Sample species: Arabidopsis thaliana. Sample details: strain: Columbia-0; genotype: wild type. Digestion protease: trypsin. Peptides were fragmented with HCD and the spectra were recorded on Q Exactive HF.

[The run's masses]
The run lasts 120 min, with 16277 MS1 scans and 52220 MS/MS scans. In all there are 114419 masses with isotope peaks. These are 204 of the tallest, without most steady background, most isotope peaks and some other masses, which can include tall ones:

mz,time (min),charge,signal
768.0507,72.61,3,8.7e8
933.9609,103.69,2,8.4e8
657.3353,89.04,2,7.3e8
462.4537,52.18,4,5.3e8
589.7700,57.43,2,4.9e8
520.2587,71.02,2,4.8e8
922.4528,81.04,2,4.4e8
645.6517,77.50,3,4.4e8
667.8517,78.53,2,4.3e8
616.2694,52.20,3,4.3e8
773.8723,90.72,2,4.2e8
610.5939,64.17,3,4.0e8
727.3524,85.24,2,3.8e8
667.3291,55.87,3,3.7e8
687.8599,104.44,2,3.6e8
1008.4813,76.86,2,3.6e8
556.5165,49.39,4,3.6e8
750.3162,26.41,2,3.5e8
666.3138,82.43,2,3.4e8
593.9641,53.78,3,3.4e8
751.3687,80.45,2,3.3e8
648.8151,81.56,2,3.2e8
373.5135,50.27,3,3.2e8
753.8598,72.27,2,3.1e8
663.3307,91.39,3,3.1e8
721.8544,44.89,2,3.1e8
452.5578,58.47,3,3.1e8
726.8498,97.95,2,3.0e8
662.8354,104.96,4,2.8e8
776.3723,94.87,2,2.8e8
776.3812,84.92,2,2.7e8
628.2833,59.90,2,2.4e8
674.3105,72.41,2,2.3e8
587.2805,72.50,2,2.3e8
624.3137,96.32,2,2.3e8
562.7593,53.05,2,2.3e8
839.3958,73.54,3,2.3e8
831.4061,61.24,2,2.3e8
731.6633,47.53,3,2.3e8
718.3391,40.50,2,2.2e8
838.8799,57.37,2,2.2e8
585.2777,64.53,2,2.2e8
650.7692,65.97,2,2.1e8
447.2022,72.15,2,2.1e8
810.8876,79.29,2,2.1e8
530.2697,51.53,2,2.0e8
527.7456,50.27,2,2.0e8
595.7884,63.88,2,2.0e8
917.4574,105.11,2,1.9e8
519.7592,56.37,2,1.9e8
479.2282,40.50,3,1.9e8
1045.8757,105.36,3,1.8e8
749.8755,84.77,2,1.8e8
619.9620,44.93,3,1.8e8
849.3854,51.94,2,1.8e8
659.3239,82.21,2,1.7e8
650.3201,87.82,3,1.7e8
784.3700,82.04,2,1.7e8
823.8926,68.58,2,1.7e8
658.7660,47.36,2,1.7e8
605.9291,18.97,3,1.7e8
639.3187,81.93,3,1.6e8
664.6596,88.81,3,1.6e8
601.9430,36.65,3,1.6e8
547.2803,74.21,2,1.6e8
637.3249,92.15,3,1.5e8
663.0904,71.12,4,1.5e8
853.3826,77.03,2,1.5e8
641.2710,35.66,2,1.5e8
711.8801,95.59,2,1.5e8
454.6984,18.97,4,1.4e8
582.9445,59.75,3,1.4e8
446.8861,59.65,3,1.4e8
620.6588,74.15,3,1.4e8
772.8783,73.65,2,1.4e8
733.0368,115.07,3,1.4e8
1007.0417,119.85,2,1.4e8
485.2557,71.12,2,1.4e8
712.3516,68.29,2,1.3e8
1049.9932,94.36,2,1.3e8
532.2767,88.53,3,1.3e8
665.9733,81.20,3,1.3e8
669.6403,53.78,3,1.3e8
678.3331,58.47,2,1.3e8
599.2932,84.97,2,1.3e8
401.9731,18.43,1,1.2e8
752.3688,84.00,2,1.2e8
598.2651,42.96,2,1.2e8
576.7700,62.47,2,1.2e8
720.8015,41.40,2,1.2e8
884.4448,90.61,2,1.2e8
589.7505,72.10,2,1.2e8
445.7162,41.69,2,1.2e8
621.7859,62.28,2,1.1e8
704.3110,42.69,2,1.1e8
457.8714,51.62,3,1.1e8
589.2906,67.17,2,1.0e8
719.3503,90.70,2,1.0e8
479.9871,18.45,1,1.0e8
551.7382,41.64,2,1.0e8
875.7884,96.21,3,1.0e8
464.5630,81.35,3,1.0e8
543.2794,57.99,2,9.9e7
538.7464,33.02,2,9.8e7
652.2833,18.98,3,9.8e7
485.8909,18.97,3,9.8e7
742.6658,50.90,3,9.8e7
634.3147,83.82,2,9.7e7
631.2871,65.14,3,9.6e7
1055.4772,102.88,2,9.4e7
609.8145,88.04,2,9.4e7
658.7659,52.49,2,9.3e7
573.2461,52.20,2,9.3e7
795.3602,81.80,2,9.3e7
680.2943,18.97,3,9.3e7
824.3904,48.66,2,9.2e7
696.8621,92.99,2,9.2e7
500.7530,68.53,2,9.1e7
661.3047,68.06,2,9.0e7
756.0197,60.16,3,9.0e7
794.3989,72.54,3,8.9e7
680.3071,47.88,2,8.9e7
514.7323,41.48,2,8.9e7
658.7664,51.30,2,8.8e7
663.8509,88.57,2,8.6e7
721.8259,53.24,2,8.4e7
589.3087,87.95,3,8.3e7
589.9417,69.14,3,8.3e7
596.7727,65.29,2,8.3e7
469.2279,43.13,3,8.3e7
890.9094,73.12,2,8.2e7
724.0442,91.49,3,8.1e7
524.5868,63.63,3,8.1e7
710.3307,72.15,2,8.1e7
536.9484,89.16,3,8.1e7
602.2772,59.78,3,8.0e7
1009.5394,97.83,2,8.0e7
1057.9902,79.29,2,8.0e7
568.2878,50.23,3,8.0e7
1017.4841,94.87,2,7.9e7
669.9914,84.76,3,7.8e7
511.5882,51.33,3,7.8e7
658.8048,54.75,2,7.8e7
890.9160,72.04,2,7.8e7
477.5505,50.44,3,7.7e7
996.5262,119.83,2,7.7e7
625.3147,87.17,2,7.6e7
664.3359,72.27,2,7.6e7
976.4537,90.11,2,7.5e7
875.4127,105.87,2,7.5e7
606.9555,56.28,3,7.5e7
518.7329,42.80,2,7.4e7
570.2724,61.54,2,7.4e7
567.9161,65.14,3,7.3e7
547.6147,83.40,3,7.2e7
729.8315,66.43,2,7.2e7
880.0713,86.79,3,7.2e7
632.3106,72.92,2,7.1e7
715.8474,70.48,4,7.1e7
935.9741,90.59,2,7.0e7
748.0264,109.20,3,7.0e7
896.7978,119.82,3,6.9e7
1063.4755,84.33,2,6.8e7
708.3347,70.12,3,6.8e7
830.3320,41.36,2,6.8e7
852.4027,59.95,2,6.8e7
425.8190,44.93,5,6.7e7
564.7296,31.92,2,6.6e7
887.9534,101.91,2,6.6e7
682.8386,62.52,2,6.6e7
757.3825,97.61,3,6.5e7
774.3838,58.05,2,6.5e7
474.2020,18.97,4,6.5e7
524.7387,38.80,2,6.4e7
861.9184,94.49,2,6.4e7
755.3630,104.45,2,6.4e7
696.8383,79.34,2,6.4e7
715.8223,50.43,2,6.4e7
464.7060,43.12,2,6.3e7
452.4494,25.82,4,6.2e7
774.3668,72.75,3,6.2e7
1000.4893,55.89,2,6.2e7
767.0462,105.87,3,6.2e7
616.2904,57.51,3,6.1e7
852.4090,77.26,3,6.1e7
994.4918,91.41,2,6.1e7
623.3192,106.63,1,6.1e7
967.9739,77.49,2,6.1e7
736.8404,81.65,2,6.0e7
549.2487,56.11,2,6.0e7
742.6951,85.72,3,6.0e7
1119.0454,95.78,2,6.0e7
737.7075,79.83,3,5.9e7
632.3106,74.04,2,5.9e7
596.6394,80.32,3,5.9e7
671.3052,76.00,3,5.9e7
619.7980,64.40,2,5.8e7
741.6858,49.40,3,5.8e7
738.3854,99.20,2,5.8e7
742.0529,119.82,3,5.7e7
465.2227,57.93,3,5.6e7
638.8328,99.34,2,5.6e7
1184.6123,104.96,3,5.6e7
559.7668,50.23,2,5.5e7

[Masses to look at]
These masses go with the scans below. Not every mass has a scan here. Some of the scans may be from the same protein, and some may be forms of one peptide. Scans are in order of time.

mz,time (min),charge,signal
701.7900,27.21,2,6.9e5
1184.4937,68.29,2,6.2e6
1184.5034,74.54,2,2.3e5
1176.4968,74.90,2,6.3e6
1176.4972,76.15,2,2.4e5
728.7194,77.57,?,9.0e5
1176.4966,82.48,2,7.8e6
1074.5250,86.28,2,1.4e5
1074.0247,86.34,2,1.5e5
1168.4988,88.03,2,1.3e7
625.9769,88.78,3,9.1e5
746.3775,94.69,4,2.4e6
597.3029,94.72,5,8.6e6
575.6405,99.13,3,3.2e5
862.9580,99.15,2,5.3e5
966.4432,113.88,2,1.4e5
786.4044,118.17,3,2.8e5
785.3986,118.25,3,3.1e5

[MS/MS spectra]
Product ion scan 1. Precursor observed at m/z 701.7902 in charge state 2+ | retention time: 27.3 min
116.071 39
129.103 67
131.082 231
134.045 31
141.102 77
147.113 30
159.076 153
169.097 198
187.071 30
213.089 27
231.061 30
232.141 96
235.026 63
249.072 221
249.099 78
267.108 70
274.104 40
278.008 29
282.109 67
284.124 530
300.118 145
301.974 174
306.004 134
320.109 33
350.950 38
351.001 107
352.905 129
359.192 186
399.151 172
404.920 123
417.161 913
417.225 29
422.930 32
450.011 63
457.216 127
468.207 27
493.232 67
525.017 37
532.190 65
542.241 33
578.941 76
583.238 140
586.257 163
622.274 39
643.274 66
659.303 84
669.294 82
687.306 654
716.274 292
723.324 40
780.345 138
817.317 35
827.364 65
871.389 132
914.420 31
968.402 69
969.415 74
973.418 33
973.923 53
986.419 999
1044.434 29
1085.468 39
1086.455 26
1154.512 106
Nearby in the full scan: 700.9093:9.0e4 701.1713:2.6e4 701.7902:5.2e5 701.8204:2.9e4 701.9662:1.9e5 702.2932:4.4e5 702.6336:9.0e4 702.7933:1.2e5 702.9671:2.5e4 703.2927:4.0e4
Annotation:
y1+	134.045
y2+	249.072
y3+	320.109
y4+	417.161
y5+	532.190
y7+	716.274
y8+	817.317
b4+	457.216
b5+	586.257
b6+	687.306
b8+	871.389
b9+	986.419
b10++	542.241
b11+	1154.512
y2-H2O+	231.061
y4-H2O+	399.151
b6-H2O+	669.294
b9-H2O+	968.402
internal PA-CO	141.102
internal AD-CO	159.076
internal PA	169.097
internal AD	187.071
internal DP	213.089
internal PSD-H2O	282.109
internal DPA	284.124
internal PSD	300.118
internal PSDPA	468.207
internal PSDPAD	583.238
Top hit: RNADETPSDPADD [99%]
From: Universal stress protein A-like protein (At3g01520, Q8LGG8)

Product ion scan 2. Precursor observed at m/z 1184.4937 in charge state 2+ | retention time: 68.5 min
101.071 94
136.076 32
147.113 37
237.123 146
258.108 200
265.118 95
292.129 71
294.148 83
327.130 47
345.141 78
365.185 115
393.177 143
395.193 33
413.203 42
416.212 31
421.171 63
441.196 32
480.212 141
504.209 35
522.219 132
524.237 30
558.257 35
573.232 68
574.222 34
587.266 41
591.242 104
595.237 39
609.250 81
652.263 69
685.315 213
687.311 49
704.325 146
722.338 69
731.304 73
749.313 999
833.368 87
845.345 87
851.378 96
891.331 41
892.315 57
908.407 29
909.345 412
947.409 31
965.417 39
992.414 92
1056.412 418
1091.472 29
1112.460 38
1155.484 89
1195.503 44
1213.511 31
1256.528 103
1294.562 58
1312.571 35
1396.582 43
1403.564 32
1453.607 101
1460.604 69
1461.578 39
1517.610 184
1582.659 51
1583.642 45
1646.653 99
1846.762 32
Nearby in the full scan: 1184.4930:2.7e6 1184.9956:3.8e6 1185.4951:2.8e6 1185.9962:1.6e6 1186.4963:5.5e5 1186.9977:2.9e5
Annotation:
y1+	147.113
y2+	294.148
y3+	365.185
y4+	480.212
y5+	595.237
y6+	652.263
y7+	749.313
y8+	909.345
y9+	1056.412
y10+	1155.484
y11+	1256.528
y12+	1403.564
y14+	1517.610
y15+	1646.653
y17+	1846.762
b2+	265.118
b3+	393.177
b4+	522.219
b5+	609.250
b6+	722.338
b7+	851.378
b8+	908.407
b9+	965.417
b10+	1112.460
b11+	1213.511
b12+	1312.571
y4-CH4SO+	416.212
y7-CH4SO+	685.315
y7-H2O+	731.304
y8-CH4SO+	845.345
y8-H2O+	891.331
y8-NH3+	892.315
y9-CH4SO+	992.414
y13-CH4SO+	1396.582
y14-CH4SO+	1453.607
y15-CH4SO+	1582.659
b4-H2O+	504.209
b5-H2O+	591.242
b6-H2O+	704.325
b7-H2O+	833.368
b9-H2O+	947.409
b11-H2O+	1195.503
b12-H2O+	1294.562
a2+	237.123
internal QE	258.108
internal YQ	292.129
internal QES-H2O	327.130
internal QES	345.141
internal YQE	421.171
immonium Q	101.071
immonium Y	136.076
Top hit: TYQESLEGGM[+15.9949]TVFC[+57.0215]PGDDAM[+15.9949]K [99%]
From: Fasciclin-like arabinogalactan protein 1 (FLA1, Q9FM65)

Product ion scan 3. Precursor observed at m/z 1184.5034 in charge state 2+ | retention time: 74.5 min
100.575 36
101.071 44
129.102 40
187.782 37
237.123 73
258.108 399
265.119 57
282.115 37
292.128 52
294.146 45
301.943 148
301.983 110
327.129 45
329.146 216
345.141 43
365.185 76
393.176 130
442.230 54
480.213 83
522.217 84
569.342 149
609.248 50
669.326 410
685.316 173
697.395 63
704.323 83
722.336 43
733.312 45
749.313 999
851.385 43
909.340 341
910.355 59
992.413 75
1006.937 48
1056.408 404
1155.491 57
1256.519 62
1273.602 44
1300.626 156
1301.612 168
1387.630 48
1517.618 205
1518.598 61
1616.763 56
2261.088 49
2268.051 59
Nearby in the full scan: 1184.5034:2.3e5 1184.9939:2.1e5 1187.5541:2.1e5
The same precursor as scan 2, but 6 min later. The peaks in common include that scan's y3+, y4+, y7+, y8+, y9+, y10+, y11+ and y14+.
Annotation:
y2+	294.146
y3+	365.185
y4+	480.213
y7+	749.313
y8+	909.340
y9+	1056.408
y10+	1155.491
y11+	1256.519
y14+	1517.618
b2+	265.119
b3+	393.176
b4+	522.217
b5+	609.248
b6+	722.336
b7+	851.385
y1-H2O+	129.102
y7-CH4SO+	685.316
y9-CH4SO+	992.413
b6-H2O+	704.323
a2+	237.123
internal QE	258.108
internal YQ	292.128
internal QES-H2O	327.129
internal QES	345.141
immonium Q	101.071
Top hit: TYQESLEGGM[+15.9949]TVFC[+57.0215]PGDDAM[+15.9949]K [90%]
From: Fasciclin-like arabinogalactan protein 1 (FLA1, Q9FM65)

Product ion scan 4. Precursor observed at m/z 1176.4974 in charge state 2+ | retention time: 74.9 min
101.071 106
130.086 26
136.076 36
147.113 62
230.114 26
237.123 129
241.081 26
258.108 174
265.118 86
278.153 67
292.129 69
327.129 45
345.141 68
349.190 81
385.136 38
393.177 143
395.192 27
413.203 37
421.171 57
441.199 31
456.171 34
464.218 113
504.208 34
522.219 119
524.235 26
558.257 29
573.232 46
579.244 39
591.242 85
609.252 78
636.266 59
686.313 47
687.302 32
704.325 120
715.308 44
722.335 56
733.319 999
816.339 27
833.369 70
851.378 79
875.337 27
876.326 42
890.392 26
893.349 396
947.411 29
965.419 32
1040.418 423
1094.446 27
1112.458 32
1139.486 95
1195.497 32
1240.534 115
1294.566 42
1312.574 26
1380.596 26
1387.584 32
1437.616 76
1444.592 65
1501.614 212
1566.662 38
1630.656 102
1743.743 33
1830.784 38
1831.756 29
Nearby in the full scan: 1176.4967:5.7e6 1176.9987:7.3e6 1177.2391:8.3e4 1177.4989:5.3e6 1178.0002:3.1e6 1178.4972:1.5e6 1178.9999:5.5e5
Compared with scan 2, the neutral mass is about 15.99 Da lighter. Shared peaks include scan 2's b4+, b5+, b6+, b7+, b9+, b10+, b12+ and y1+. Moved by the same mass: that scan's y2+ to 278.153, y3+ to 349.190, y4+ to 464.218, y5+ to 579.244, y6+ to 636.266.
Annotation:
y1+	147.113
y2+	278.153
y3+	349.190
y4+	464.218
y5+	579.244
y6+	636.266
y7+	733.319
y8+	893.349
y9+	1040.418
y10+	1139.486
y11+	1240.534
y13+	1444.592
y14+	1501.614
y15+	1630.656
y16+	1743.743
y17+	1830.784
b2+	265.118
b3+	393.177
b4+	522.219
b5+	609.252
b6+	722.335
b7+	851.378
b9+	965.419
b10+	1112.458
b12+	1312.574
y1-NH3+	130.086
y7-H2O+	715.308
y8-H2O+	875.337
y8-NH3+	876.326
y13-CH4SO+	1380.596
y14-CH4SO+	1437.616
y15-CH4SO+	1566.662
b4-H2O+	504.208
b5-H2O+	591.242
b6-H2O+	704.325
b7-H2O+	833.369
b8-H2O+	890.392
b9-H2O+	947.411
b10-H2O+	1094.446
b11-H2O+	1195.497
b12-H2O+	1294.566
a2+	237.123
internal QE-CO	230.114
internal QE	258.108
internal YQ	292.129
internal QES-H2O	327.129
internal QES	345.141
internal PGDD	385.136
internal YQE	421.171
internal PGDDA	456.171
immonium Q	101.071
immonium Y	136.076
Top hit: TYQESLEGGM[+15.9949]TVFC[+57.0215]PGDDAMK [99%]
From: Fasciclin-like arabinogalactan protein 1 (FLA1, Q9FM65)

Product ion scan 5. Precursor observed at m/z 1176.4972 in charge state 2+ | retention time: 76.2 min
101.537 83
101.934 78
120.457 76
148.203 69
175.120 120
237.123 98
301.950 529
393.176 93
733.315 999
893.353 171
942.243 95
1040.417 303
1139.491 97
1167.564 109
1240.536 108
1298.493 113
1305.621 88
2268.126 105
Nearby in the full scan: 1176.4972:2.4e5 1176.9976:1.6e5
Same precursor as scan 4. Recurring here: scan 4's b3+, y7+, y8+, y9+, y10+ and y11+.
Annotation:
y7+	733.315
y8+	893.353
y9+	1040.417
y10+	1139.491
y11+	1240.536
b3+	393.176
a2+	237.123
Top hit: TYQESLEGGM[+15.9949]TVFC[+57.0215]PGDDAMK [90%]
From: Fasciclin-like arabinogalactan protein 1 (FLA1, Q9FM65)

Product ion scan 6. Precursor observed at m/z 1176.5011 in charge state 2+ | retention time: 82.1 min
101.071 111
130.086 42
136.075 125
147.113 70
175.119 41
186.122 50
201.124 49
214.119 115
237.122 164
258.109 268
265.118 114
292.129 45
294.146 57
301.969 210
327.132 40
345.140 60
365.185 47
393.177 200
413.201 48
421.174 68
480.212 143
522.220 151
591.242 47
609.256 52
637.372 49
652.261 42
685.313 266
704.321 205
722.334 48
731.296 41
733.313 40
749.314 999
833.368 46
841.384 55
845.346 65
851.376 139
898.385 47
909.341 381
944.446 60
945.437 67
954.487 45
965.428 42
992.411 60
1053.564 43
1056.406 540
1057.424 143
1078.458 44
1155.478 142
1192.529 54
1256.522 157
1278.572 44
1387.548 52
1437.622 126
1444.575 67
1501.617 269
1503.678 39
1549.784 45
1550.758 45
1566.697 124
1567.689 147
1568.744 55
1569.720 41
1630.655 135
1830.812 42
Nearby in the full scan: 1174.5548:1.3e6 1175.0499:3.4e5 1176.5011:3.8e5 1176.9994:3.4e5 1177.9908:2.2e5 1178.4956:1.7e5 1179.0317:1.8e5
The same precursor as scan 4, but 7 min later. A modification may sit on another residue here, which would move the fragments between the two sites. The peaks in common include that scan's b5+, b6+, b7+, b9+, y1+, y13+, y14+ and y15+.
Annotation:
y1+	147.113
y2+	294.146
y3+	365.185
y4+	480.212
y6+	652.261
y7+	749.314
y8+	909.341
y9+	1056.406
y10+	1155.478
y11+	1256.522
y13+	1444.575
y14+	1501.617
y15+	1630.655
b2+	265.118
b3+	393.177
b4+	522.220
b5+	609.256
b6+	722.334
b7+	851.376
b9+	965.428
y1-NH3+	130.086
y7-CH4SO+	685.313
y7-H2O+	731.296
y8-CH4SO+	845.346
y9-CH4SO+	992.411
y11-CH4SO+	1192.529
b5-H2O+	591.242
b6-H2O+	704.321
b7-H2O+	833.368
b10-H2O+	1078.458
b12-H2O+	1278.572
a2+	237.122
internal SL	201.124
internal QE	258.109
internal YQ	292.129
internal QES-H2O	327.132
internal QES	345.140
internal YQE	421.174
immonium Q	101.071
immonium Y	136.075
Top hit: TYQESLEGGMTVFC[+57.0215]PGDDAM[+15.9949]K [99%]
From: Fasciclin-like arabinogalactan protein 1 (FLA1, Q9FM65)

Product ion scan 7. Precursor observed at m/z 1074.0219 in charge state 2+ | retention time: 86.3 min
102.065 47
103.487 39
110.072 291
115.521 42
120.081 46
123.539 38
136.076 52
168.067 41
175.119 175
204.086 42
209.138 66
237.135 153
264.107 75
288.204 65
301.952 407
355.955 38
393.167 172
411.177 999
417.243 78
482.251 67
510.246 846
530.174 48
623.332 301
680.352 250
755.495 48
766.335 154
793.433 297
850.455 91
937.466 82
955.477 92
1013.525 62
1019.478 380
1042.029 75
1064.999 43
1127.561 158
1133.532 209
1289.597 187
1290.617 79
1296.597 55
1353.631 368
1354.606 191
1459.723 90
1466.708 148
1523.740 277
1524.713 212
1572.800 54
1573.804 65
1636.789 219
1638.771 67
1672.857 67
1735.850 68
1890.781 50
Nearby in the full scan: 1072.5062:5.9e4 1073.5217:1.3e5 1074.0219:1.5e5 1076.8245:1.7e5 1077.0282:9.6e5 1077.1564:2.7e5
Annotation:
y1+	175.119
y2+	288.204
y3+	417.243
y6+	766.335
y9+	1019.478
y10+	1133.532
y11+	1296.597
y12+	1353.631
y13+	1466.708
y14+	1523.740
y15+	1636.789
y16+	1735.850
b3+	411.177
b4+	510.246
b5+	623.332
b6+	680.352
b7+	793.433
b8+	850.455
b9+	1013.525
b10+	1127.561
y9-CH4SO+	955.477
y14-CH4SO+	1459.723
y15-CH4SO+	1572.800
b3-H2O+	393.167
a4+	482.251
precursor-NH3++	1064.999
internal HV-CO	209.138
internal HV	237.135
immonium H	110.072
immonium Y	136.076
y15-CH4SO+ 13C	1573.804
Top hit: SWHVLGLGYNPGVSM[+15.9949]DEIR picked at isotope +1 [99%]
From: Probable galacturonosyltransferase 9 (GAUT9, Q9FWA4)

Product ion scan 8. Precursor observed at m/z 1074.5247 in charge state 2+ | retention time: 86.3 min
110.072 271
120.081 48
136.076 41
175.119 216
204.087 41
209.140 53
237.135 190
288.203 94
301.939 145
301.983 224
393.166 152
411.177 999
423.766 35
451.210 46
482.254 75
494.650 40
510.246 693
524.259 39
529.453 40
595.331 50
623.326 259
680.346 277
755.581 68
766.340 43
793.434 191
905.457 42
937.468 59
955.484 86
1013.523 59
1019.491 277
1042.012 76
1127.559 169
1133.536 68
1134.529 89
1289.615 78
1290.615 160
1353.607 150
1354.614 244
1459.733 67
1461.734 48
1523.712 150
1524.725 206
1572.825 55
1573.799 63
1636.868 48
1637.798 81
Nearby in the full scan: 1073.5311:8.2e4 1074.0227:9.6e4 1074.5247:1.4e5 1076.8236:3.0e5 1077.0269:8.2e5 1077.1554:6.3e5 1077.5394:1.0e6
Annotation:
y1+	175.119
y2+	288.203
y6+	766.340
y9+	1019.491
y10+	1133.536
y12+	1353.607
y14+	1523.712
b3+	411.177
b4+	510.246
b5+	623.326
b6+	680.346
b7+	793.434
b9+	1013.523
b10+	1127.559
y9-CH4SO+	955.484
y12-CH4SO+	1289.615
b3-H2O+	393.166
a4+	482.254
a5+	595.331
internal HV-CO	209.140
internal HV	237.135
immonium H	110.072
immonium Y	136.076
y10+ 13C	1134.529
y12-CH4SO+ 13C	1290.615
y12+ 13C	1354.614
y14+ 13C	1524.725
Top hit: SWHVLGLGYNPGVSM[+15.9949]DEIR picked at isotope +2 [99%]
From: Probable galacturonosyltransferase 9 (GAUT9, Q9FWA4)

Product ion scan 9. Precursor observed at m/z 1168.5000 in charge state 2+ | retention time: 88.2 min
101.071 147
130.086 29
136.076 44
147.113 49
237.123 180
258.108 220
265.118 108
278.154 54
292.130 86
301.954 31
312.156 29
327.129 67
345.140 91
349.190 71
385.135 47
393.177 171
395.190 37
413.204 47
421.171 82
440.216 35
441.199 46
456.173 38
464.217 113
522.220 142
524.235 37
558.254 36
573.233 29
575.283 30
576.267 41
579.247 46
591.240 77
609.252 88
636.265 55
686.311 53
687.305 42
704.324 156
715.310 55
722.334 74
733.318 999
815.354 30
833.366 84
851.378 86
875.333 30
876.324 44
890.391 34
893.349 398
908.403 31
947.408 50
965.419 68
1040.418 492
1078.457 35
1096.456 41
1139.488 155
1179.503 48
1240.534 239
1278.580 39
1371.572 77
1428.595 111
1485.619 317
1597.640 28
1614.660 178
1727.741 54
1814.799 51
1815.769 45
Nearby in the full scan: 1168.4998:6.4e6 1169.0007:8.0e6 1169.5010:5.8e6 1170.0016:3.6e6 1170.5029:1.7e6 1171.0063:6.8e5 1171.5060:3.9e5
Relative to scan 5, the neutral mass is about 15.99 Da lighter. Shared peaks include scan 5's b3+, y7+, y8+, y9+, y10+ and y11+.
Annotation:
y1+	147.113
y2+	278.154
y3+	349.190
y4+	464.217
y5+	579.247
y6+	636.265
y7+	733.318
y8+	893.349
y9+	1040.418
y10+	1139.488
y11+	1240.534
y12+	1371.572
y13+	1428.595
y14+	1485.619
y15+	1614.660
y16+	1727.741
b2+	265.118
b3+	393.177
b4+	522.220
b5+	609.252
b6+	722.334
b7+	851.378
b8+	908.403
b9+	965.419
b10+	1096.456
y1-NH3+	130.086
y7-H2O+	715.310
y8-H2O+	875.333
y8-NH3+	876.324
y15-NH3+	1597.640
b5-H2O+	591.240
b6-H2O+	704.324
b7-H2O+	833.366
b8-H2O+	890.391
b9-H2O+	947.408
b10-H2O+	1078.457
b11-H2O+	1179.503
a2+	237.123
internal QE	258.108
internal YQ	292.130
internal QES-H2O	327.129
internal QES	345.140
internal PGDD	385.135
internal YQE	421.171
internal PGDDA	456.173
immonium Q	101.071
immonium Y	136.076
Top hit: TYQESLEGGMTVFC[+57.0215]PGDDAMK [99%]
From: Fasciclin-like arabinogalactan protein 1 (FLA1, Q9FM65)

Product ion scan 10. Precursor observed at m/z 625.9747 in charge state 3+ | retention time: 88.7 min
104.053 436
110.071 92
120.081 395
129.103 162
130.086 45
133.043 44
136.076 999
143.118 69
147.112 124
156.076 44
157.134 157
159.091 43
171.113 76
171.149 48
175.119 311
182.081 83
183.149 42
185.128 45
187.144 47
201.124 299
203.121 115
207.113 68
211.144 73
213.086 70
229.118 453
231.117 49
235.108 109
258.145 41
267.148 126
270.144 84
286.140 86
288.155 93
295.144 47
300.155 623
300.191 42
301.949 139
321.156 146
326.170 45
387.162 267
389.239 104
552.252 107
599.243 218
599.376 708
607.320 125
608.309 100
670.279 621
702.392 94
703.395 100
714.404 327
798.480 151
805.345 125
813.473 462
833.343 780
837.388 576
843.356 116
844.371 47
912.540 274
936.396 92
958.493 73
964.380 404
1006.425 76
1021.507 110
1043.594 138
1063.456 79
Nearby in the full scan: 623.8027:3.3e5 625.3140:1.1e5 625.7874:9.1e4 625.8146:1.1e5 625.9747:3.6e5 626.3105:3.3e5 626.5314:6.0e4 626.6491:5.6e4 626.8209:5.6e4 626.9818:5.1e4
Annotation:
y1+	147.112
y3+	389.239
y5+	599.376
y5++	300.191
y6+	714.404
y7+	813.473
y8+	912.540
b3+	387.162
b5+	599.243
b6+	670.279
b7+	833.343
b8+	964.380
b9+	1063.456
y1-H2O+	129.103
y1-NH3+	130.086
y2-H2O+	258.145
a7+	805.345
internal PL-CO	183.149
internal MV-CO	203.121
internal AY-CO	207.113
internal PL	211.144
internal DP	213.086
internal MV	231.117
internal AY	235.108
internal DPL	326.170
immonium M	104.053
immonium Y	136.076
Top hit: RDDPDAYMVVDPLLEK [99%]
From: Peptidyl-prolyl cis-trans isomerase CYP57 (CYP57, Q6Q152)

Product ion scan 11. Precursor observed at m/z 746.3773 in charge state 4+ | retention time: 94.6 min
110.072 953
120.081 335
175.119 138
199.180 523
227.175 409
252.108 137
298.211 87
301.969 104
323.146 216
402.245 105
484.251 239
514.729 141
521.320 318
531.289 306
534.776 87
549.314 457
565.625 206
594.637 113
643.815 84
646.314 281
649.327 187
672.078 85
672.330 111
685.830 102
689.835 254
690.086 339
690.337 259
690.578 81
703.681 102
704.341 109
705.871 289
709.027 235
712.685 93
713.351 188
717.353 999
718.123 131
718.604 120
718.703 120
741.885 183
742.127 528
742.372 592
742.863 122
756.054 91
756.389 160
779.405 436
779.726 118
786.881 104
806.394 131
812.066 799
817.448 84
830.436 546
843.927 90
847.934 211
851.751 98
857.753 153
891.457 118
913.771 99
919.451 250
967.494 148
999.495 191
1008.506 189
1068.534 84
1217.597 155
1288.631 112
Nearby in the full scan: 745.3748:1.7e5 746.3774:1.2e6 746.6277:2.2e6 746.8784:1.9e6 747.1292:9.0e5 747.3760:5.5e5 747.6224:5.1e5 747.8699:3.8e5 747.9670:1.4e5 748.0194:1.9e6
Annotation:
y1+	175.119
y3+	402.245
y4+	531.289
y5+	646.314
y6+	717.353
y7+	830.436
y9+	1068.534
y9++	534.776
y11++	649.327
y12++	705.871
y13++	779.405
y14++	847.934
y14+++	565.625
y15++	891.457
y15+++	594.637
y21++	1217.597
y21+++	812.066
y22+++	857.753
y23++++	672.078
y24+++	919.451
y24++++	689.835
b2+	227.175
b3+	298.211
b5+	549.314
b9+	967.494
b9++	484.251
b12+	1288.631
b13++	713.351
b14++	786.881
b18++	1008.506
b20+++	756.054
b21+++	779.726
b13-H2O++	704.341
b18-H2O++	999.495
a2+	199.180
a5+	521.320
precursor-H2O++++	741.885
precursor-NH3++++	742.127
internal NH	252.108
internal ANH	323.146
immonium H	110.072
immonium F	120.081
y23++++ 13C	672.330
y24++++ 13C	690.086
y24++++ 13C2	690.337
precursor-NH3++++ 13C	742.372
b20+++ 13C	756.389
Top hit: LLANHPSFSSFSHFLTQTHLADEINR [99%]
From: Fasciclin-like arabinogalactan protein 1 (FLA1, Q9FM65)

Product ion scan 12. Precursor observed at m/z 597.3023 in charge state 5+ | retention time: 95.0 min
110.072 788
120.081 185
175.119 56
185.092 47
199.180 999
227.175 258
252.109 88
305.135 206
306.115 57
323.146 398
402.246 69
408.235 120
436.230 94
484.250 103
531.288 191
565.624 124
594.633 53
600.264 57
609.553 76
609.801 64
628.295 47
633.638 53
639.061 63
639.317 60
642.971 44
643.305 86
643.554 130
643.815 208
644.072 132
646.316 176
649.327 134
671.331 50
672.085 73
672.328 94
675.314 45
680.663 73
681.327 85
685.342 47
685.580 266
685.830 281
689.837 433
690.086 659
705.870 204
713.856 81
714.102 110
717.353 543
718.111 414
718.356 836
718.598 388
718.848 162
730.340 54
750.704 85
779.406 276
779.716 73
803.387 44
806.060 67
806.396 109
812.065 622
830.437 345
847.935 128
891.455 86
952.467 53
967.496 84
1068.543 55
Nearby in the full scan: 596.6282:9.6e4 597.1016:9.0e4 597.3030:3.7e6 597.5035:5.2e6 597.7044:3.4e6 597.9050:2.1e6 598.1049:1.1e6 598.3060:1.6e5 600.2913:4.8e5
Same neutral mass as scan 11, in a different charge state and at about the same time. Recurring here: that scan's y11++, y12++, y13++, y14++, y14+++, y15++, y15+++ and y21+++.
Annotation:
y1+	175.119
y3+	402.246
y4+	531.288
y5+	646.316
y6+	717.353
y7+	830.437
y9+	1068.543
y11++	649.327
y12++	705.870
y13++	779.406
y14++	847.935
y14+++	565.624
y15++	891.455
y15+++	594.633
y19+++	750.704
y21+++	812.065
b2+	227.175
b9+	967.496
b9++	484.250
b19+++	718.356
a2+	199.180
internal PS	185.092
internal NH	252.109
internal ANH	323.146
internal LANH	436.230
immonium H	110.072
immonium F	120.081
Top hit: LLANHPSFSSFSHFLTQTHLADEINR [99%]
From: Fasciclin-like arabinogalactan protein 1 (FLA1, Q9FM65)

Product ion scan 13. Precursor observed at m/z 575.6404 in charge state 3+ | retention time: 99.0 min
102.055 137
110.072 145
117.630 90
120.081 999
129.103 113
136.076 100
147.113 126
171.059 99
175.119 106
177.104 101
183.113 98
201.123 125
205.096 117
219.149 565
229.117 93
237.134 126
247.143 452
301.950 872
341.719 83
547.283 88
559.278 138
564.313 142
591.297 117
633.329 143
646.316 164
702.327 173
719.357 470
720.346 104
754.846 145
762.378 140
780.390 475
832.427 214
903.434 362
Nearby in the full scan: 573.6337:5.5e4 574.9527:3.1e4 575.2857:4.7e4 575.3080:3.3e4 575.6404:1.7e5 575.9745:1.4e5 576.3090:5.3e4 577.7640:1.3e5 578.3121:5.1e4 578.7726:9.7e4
Annotation:
y1+	147.113
y5+	591.297
y6+	719.357
b2+	237.134
b5+	564.313
b7+	780.390
y1-H2O+	129.103
y6-NH3+	702.327
b6-H2O+	633.329
b7-H2O+	762.378
immonium E	102.055
immonium H	110.072
Top hit: HVVDLSELIQESVEK [99%]
From: Protein PLASTID MOVEMENT IMPAIRED 1 (PMI1, Q9C8E6)

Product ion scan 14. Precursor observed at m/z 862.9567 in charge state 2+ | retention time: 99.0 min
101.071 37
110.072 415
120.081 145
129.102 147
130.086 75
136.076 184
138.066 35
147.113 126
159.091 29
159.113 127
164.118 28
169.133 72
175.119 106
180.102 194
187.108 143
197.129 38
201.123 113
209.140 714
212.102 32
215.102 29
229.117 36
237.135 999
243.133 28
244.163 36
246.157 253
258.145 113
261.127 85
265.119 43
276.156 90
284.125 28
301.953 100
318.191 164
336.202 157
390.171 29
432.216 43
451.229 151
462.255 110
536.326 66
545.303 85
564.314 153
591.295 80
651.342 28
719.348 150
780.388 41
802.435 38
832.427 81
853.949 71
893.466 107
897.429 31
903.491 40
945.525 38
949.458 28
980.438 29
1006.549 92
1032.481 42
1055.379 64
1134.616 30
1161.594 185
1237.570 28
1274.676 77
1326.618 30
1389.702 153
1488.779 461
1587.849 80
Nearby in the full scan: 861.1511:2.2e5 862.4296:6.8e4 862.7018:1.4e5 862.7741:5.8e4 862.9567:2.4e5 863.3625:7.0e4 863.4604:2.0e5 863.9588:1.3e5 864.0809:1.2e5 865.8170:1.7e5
The same neutral mass as scan 13, in a different charge state and at about the same time. Recurring here: that scan's b2+, b5+, b7+, y1+, y5+ and y6+.
Annotation:
y1+	147.113
y2+	276.156
y4+	462.255
y5+	591.295
y6+	719.348
y7+	832.427
y8+	945.525
y10+	1161.594
y11+	1274.676
y12+	1389.702
y13+	1488.779
y14+	1587.849
b2+	237.135
b3+	336.202
b4+	451.229
b5+	564.314
b6+	651.342
b7+	780.388
b8+	893.466
b9+	1006.549
b10+	1134.616
y1-H2O+	129.102
y1-NH3+	130.086
y2-H2O+	258.145
b3-H2O+	318.191
a2+	209.140
precursor-H2O++	853.949
internal SV-CO	159.113
internal SV	187.108
internal LS	201.123
internal VD	215.102
internal DL	229.117
internal EL	243.133
immonium Q	101.071
immonium H	110.072
Top hit: HVVDLSELIQESVEK [99%]
From: Protein PLASTID MOVEMENT IMPAIRED 1 (PMI1, Q9C8E6)

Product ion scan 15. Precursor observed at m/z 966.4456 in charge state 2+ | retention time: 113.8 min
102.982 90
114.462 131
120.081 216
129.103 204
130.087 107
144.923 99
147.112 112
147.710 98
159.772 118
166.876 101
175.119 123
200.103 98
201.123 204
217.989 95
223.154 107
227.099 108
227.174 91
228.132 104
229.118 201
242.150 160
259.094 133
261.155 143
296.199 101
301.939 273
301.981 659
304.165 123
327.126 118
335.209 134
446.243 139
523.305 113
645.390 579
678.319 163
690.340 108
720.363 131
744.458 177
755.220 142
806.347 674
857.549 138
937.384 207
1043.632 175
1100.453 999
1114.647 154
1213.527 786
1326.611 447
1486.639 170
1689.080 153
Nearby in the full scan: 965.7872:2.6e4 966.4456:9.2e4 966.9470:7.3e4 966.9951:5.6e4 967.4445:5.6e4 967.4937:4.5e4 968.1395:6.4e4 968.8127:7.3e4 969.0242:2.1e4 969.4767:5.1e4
Annotation:
y1+	175.119
y2+	304.165
y7+	806.347
y8+	937.384
y9+	1100.453
y10+	1213.527
y11+	1326.611
y12+	1486.639
b4+	446.243
internal AQ	200.103
internal II	227.174
internal LQ	242.150
immonium F	120.081
Top hit: FGLQC[+57.0215]IIYMGAQDMER [99%]
From: Tryptophan synthase beta chain 2, chloroplastic (TSB2, P25269)

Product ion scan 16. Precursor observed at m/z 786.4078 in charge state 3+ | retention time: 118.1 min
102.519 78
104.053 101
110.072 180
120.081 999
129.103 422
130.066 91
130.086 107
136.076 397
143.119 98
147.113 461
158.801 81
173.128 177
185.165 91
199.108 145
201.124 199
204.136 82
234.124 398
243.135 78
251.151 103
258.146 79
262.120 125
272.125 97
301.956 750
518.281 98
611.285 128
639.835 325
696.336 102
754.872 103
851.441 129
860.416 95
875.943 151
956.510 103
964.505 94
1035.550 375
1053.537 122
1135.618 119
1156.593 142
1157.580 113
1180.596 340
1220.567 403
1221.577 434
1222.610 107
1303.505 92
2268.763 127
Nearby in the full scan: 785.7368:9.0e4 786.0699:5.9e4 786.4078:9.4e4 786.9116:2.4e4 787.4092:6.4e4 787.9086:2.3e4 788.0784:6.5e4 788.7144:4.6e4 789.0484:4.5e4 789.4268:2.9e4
Annotation:
y1+	147.113
y6+	696.336
y10+	1220.567
b2+	258.146
b7+	851.441
b8+	964.505
b9+	1035.550
b9++	518.281
y1-H2O+	129.103
y1-NH3+	130.086
immonium M	104.053
immonium F	120.081
immonium Y	136.076
y10+ 13C	1221.577
Top hit: KEAFLDFLAVPTYYSM[+15.9949]AMLK picked at isotope +3 [60%]; alternatively KEAFLDFLAVPTYYSMAM[+15.9949]LK picked at isotope +3 [20%]
Same sequence; the site is what is uncertain.
From: Fasciclin-like arabinogalactan protein 1 (FLA1, Q9FM65), if the peptide is right

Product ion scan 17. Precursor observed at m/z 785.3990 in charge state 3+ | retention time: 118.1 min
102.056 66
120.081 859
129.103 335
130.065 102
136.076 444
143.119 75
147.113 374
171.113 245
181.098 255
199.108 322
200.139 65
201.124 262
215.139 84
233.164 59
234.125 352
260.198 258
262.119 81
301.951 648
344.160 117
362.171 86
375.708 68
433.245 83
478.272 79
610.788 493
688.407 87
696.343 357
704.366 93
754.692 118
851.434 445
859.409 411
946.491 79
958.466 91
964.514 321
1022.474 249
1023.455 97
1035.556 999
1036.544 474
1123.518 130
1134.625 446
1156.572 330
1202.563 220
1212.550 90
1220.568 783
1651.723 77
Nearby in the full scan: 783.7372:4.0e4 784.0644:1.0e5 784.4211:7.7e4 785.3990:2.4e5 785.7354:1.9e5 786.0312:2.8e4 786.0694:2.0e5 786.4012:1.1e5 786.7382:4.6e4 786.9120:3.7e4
Annotation:
y1+	147.113
y2+	260.198
y4+	478.272
y6+	696.343
y7+	859.409
y8+	1022.474
y9+	1123.518
y10+	1220.568
y10++	610.788
b6+	704.366
b7+	851.434
b8+	964.514
b9+	1035.556
b10+	1134.625
y1-H2O+	129.103
y10-CH4SO+	1156.572
y10-H2O+	1202.563
internal AV-CO	143.119
internal AV	171.113
internal PT-H2O	181.098
internal PT	199.108
internal PTY-H2O	344.160
internal PTY	362.171
immonium E	102.056
immonium F	120.081
immonium Y	136.076
Top hit: KEAFLDFLAVPTYYSMAM[+15.9949]LK [75%]; alternatively KEAFLDFLAVPTYYSM[+15.9949]AMLK [20%]
Same sequence; the site is what is uncertain.
From: Fasciclin-like arabinogalactan protein 1 (FLA1, Q9FM65)

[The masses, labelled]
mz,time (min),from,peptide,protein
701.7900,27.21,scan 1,RNADETPSDPADD,At3g01520
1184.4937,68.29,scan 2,TYQESLEGGM[+15.9949]TVFC[+57.0215]PGDDAM[+15.9949]K,FLA1
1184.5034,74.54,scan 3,TYQESLEGGM[+15.9949]TVFC[+57.0215]PGDDAM[+15.9949]K,FLA1
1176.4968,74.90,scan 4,TYQESLEGGM[+15.9949]TVFC[+57.0215]PGDDAMK,FLA1
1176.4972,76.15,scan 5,TYQESLEGGM[+15.9949]TVFC[+57.0215]PGDDAMK,FLA1
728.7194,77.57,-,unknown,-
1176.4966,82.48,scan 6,TYQESLEGGMTVFC[+57.0215]PGDDAM[+15.9949]K,FLA1
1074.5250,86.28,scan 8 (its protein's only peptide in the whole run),SWHVLGLGYNPGVSM[+15.9949]DEIR picked at isotope +2,GAUT9 (rests on one peptide)
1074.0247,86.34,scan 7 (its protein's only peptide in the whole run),SWHVLGLGYNPGVSM[+15.9949]DEIR picked at isotope +1,GAUT9 (rests on one peptide)
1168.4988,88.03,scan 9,TYQESLEGGMTVFC[+57.0215]PGDDAMK,FLA1
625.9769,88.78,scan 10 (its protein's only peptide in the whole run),RDDPDAYMVVDPLLEK,CYP57 (rests on one peptide)
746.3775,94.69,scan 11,LLANHPSFSSFSHFLTQTHLADEINR,FLA1
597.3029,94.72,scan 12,LLANHPSFSSFSHFLTQTHLADEINR,FLA1
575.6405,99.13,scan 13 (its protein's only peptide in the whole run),HVVDLSELIQESVEK,PMI1 (rests on one peptide)
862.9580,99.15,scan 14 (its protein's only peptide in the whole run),HVVDLSELIQESVEK,PMI1 (rests on one peptide)
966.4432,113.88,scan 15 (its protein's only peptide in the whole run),FGLQC[+57.0215]IIYMGAQDMER,TSB2 (rests on one peptide)
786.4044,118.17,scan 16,KEAFLDFLAVPTYYSM[+15.9949]AMLK picked at isotope +3 (uncertain),"FLA1, if the peptide is right"
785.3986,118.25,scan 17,KEAFLDFLAVPTYYSMAM[+15.9949]LK (site uncertain),FLA1

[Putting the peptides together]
- Scans 2, 3, 4, 5, 6, 9, 11, 12 and 17: 3 peptides of Fasciclin-like arabinogalactan protein 1 (FLA1, Q9FM65). These scans cover residues 30-55, 212-232 and 246-265 of its 424 residues. Scan 16 may belong here too.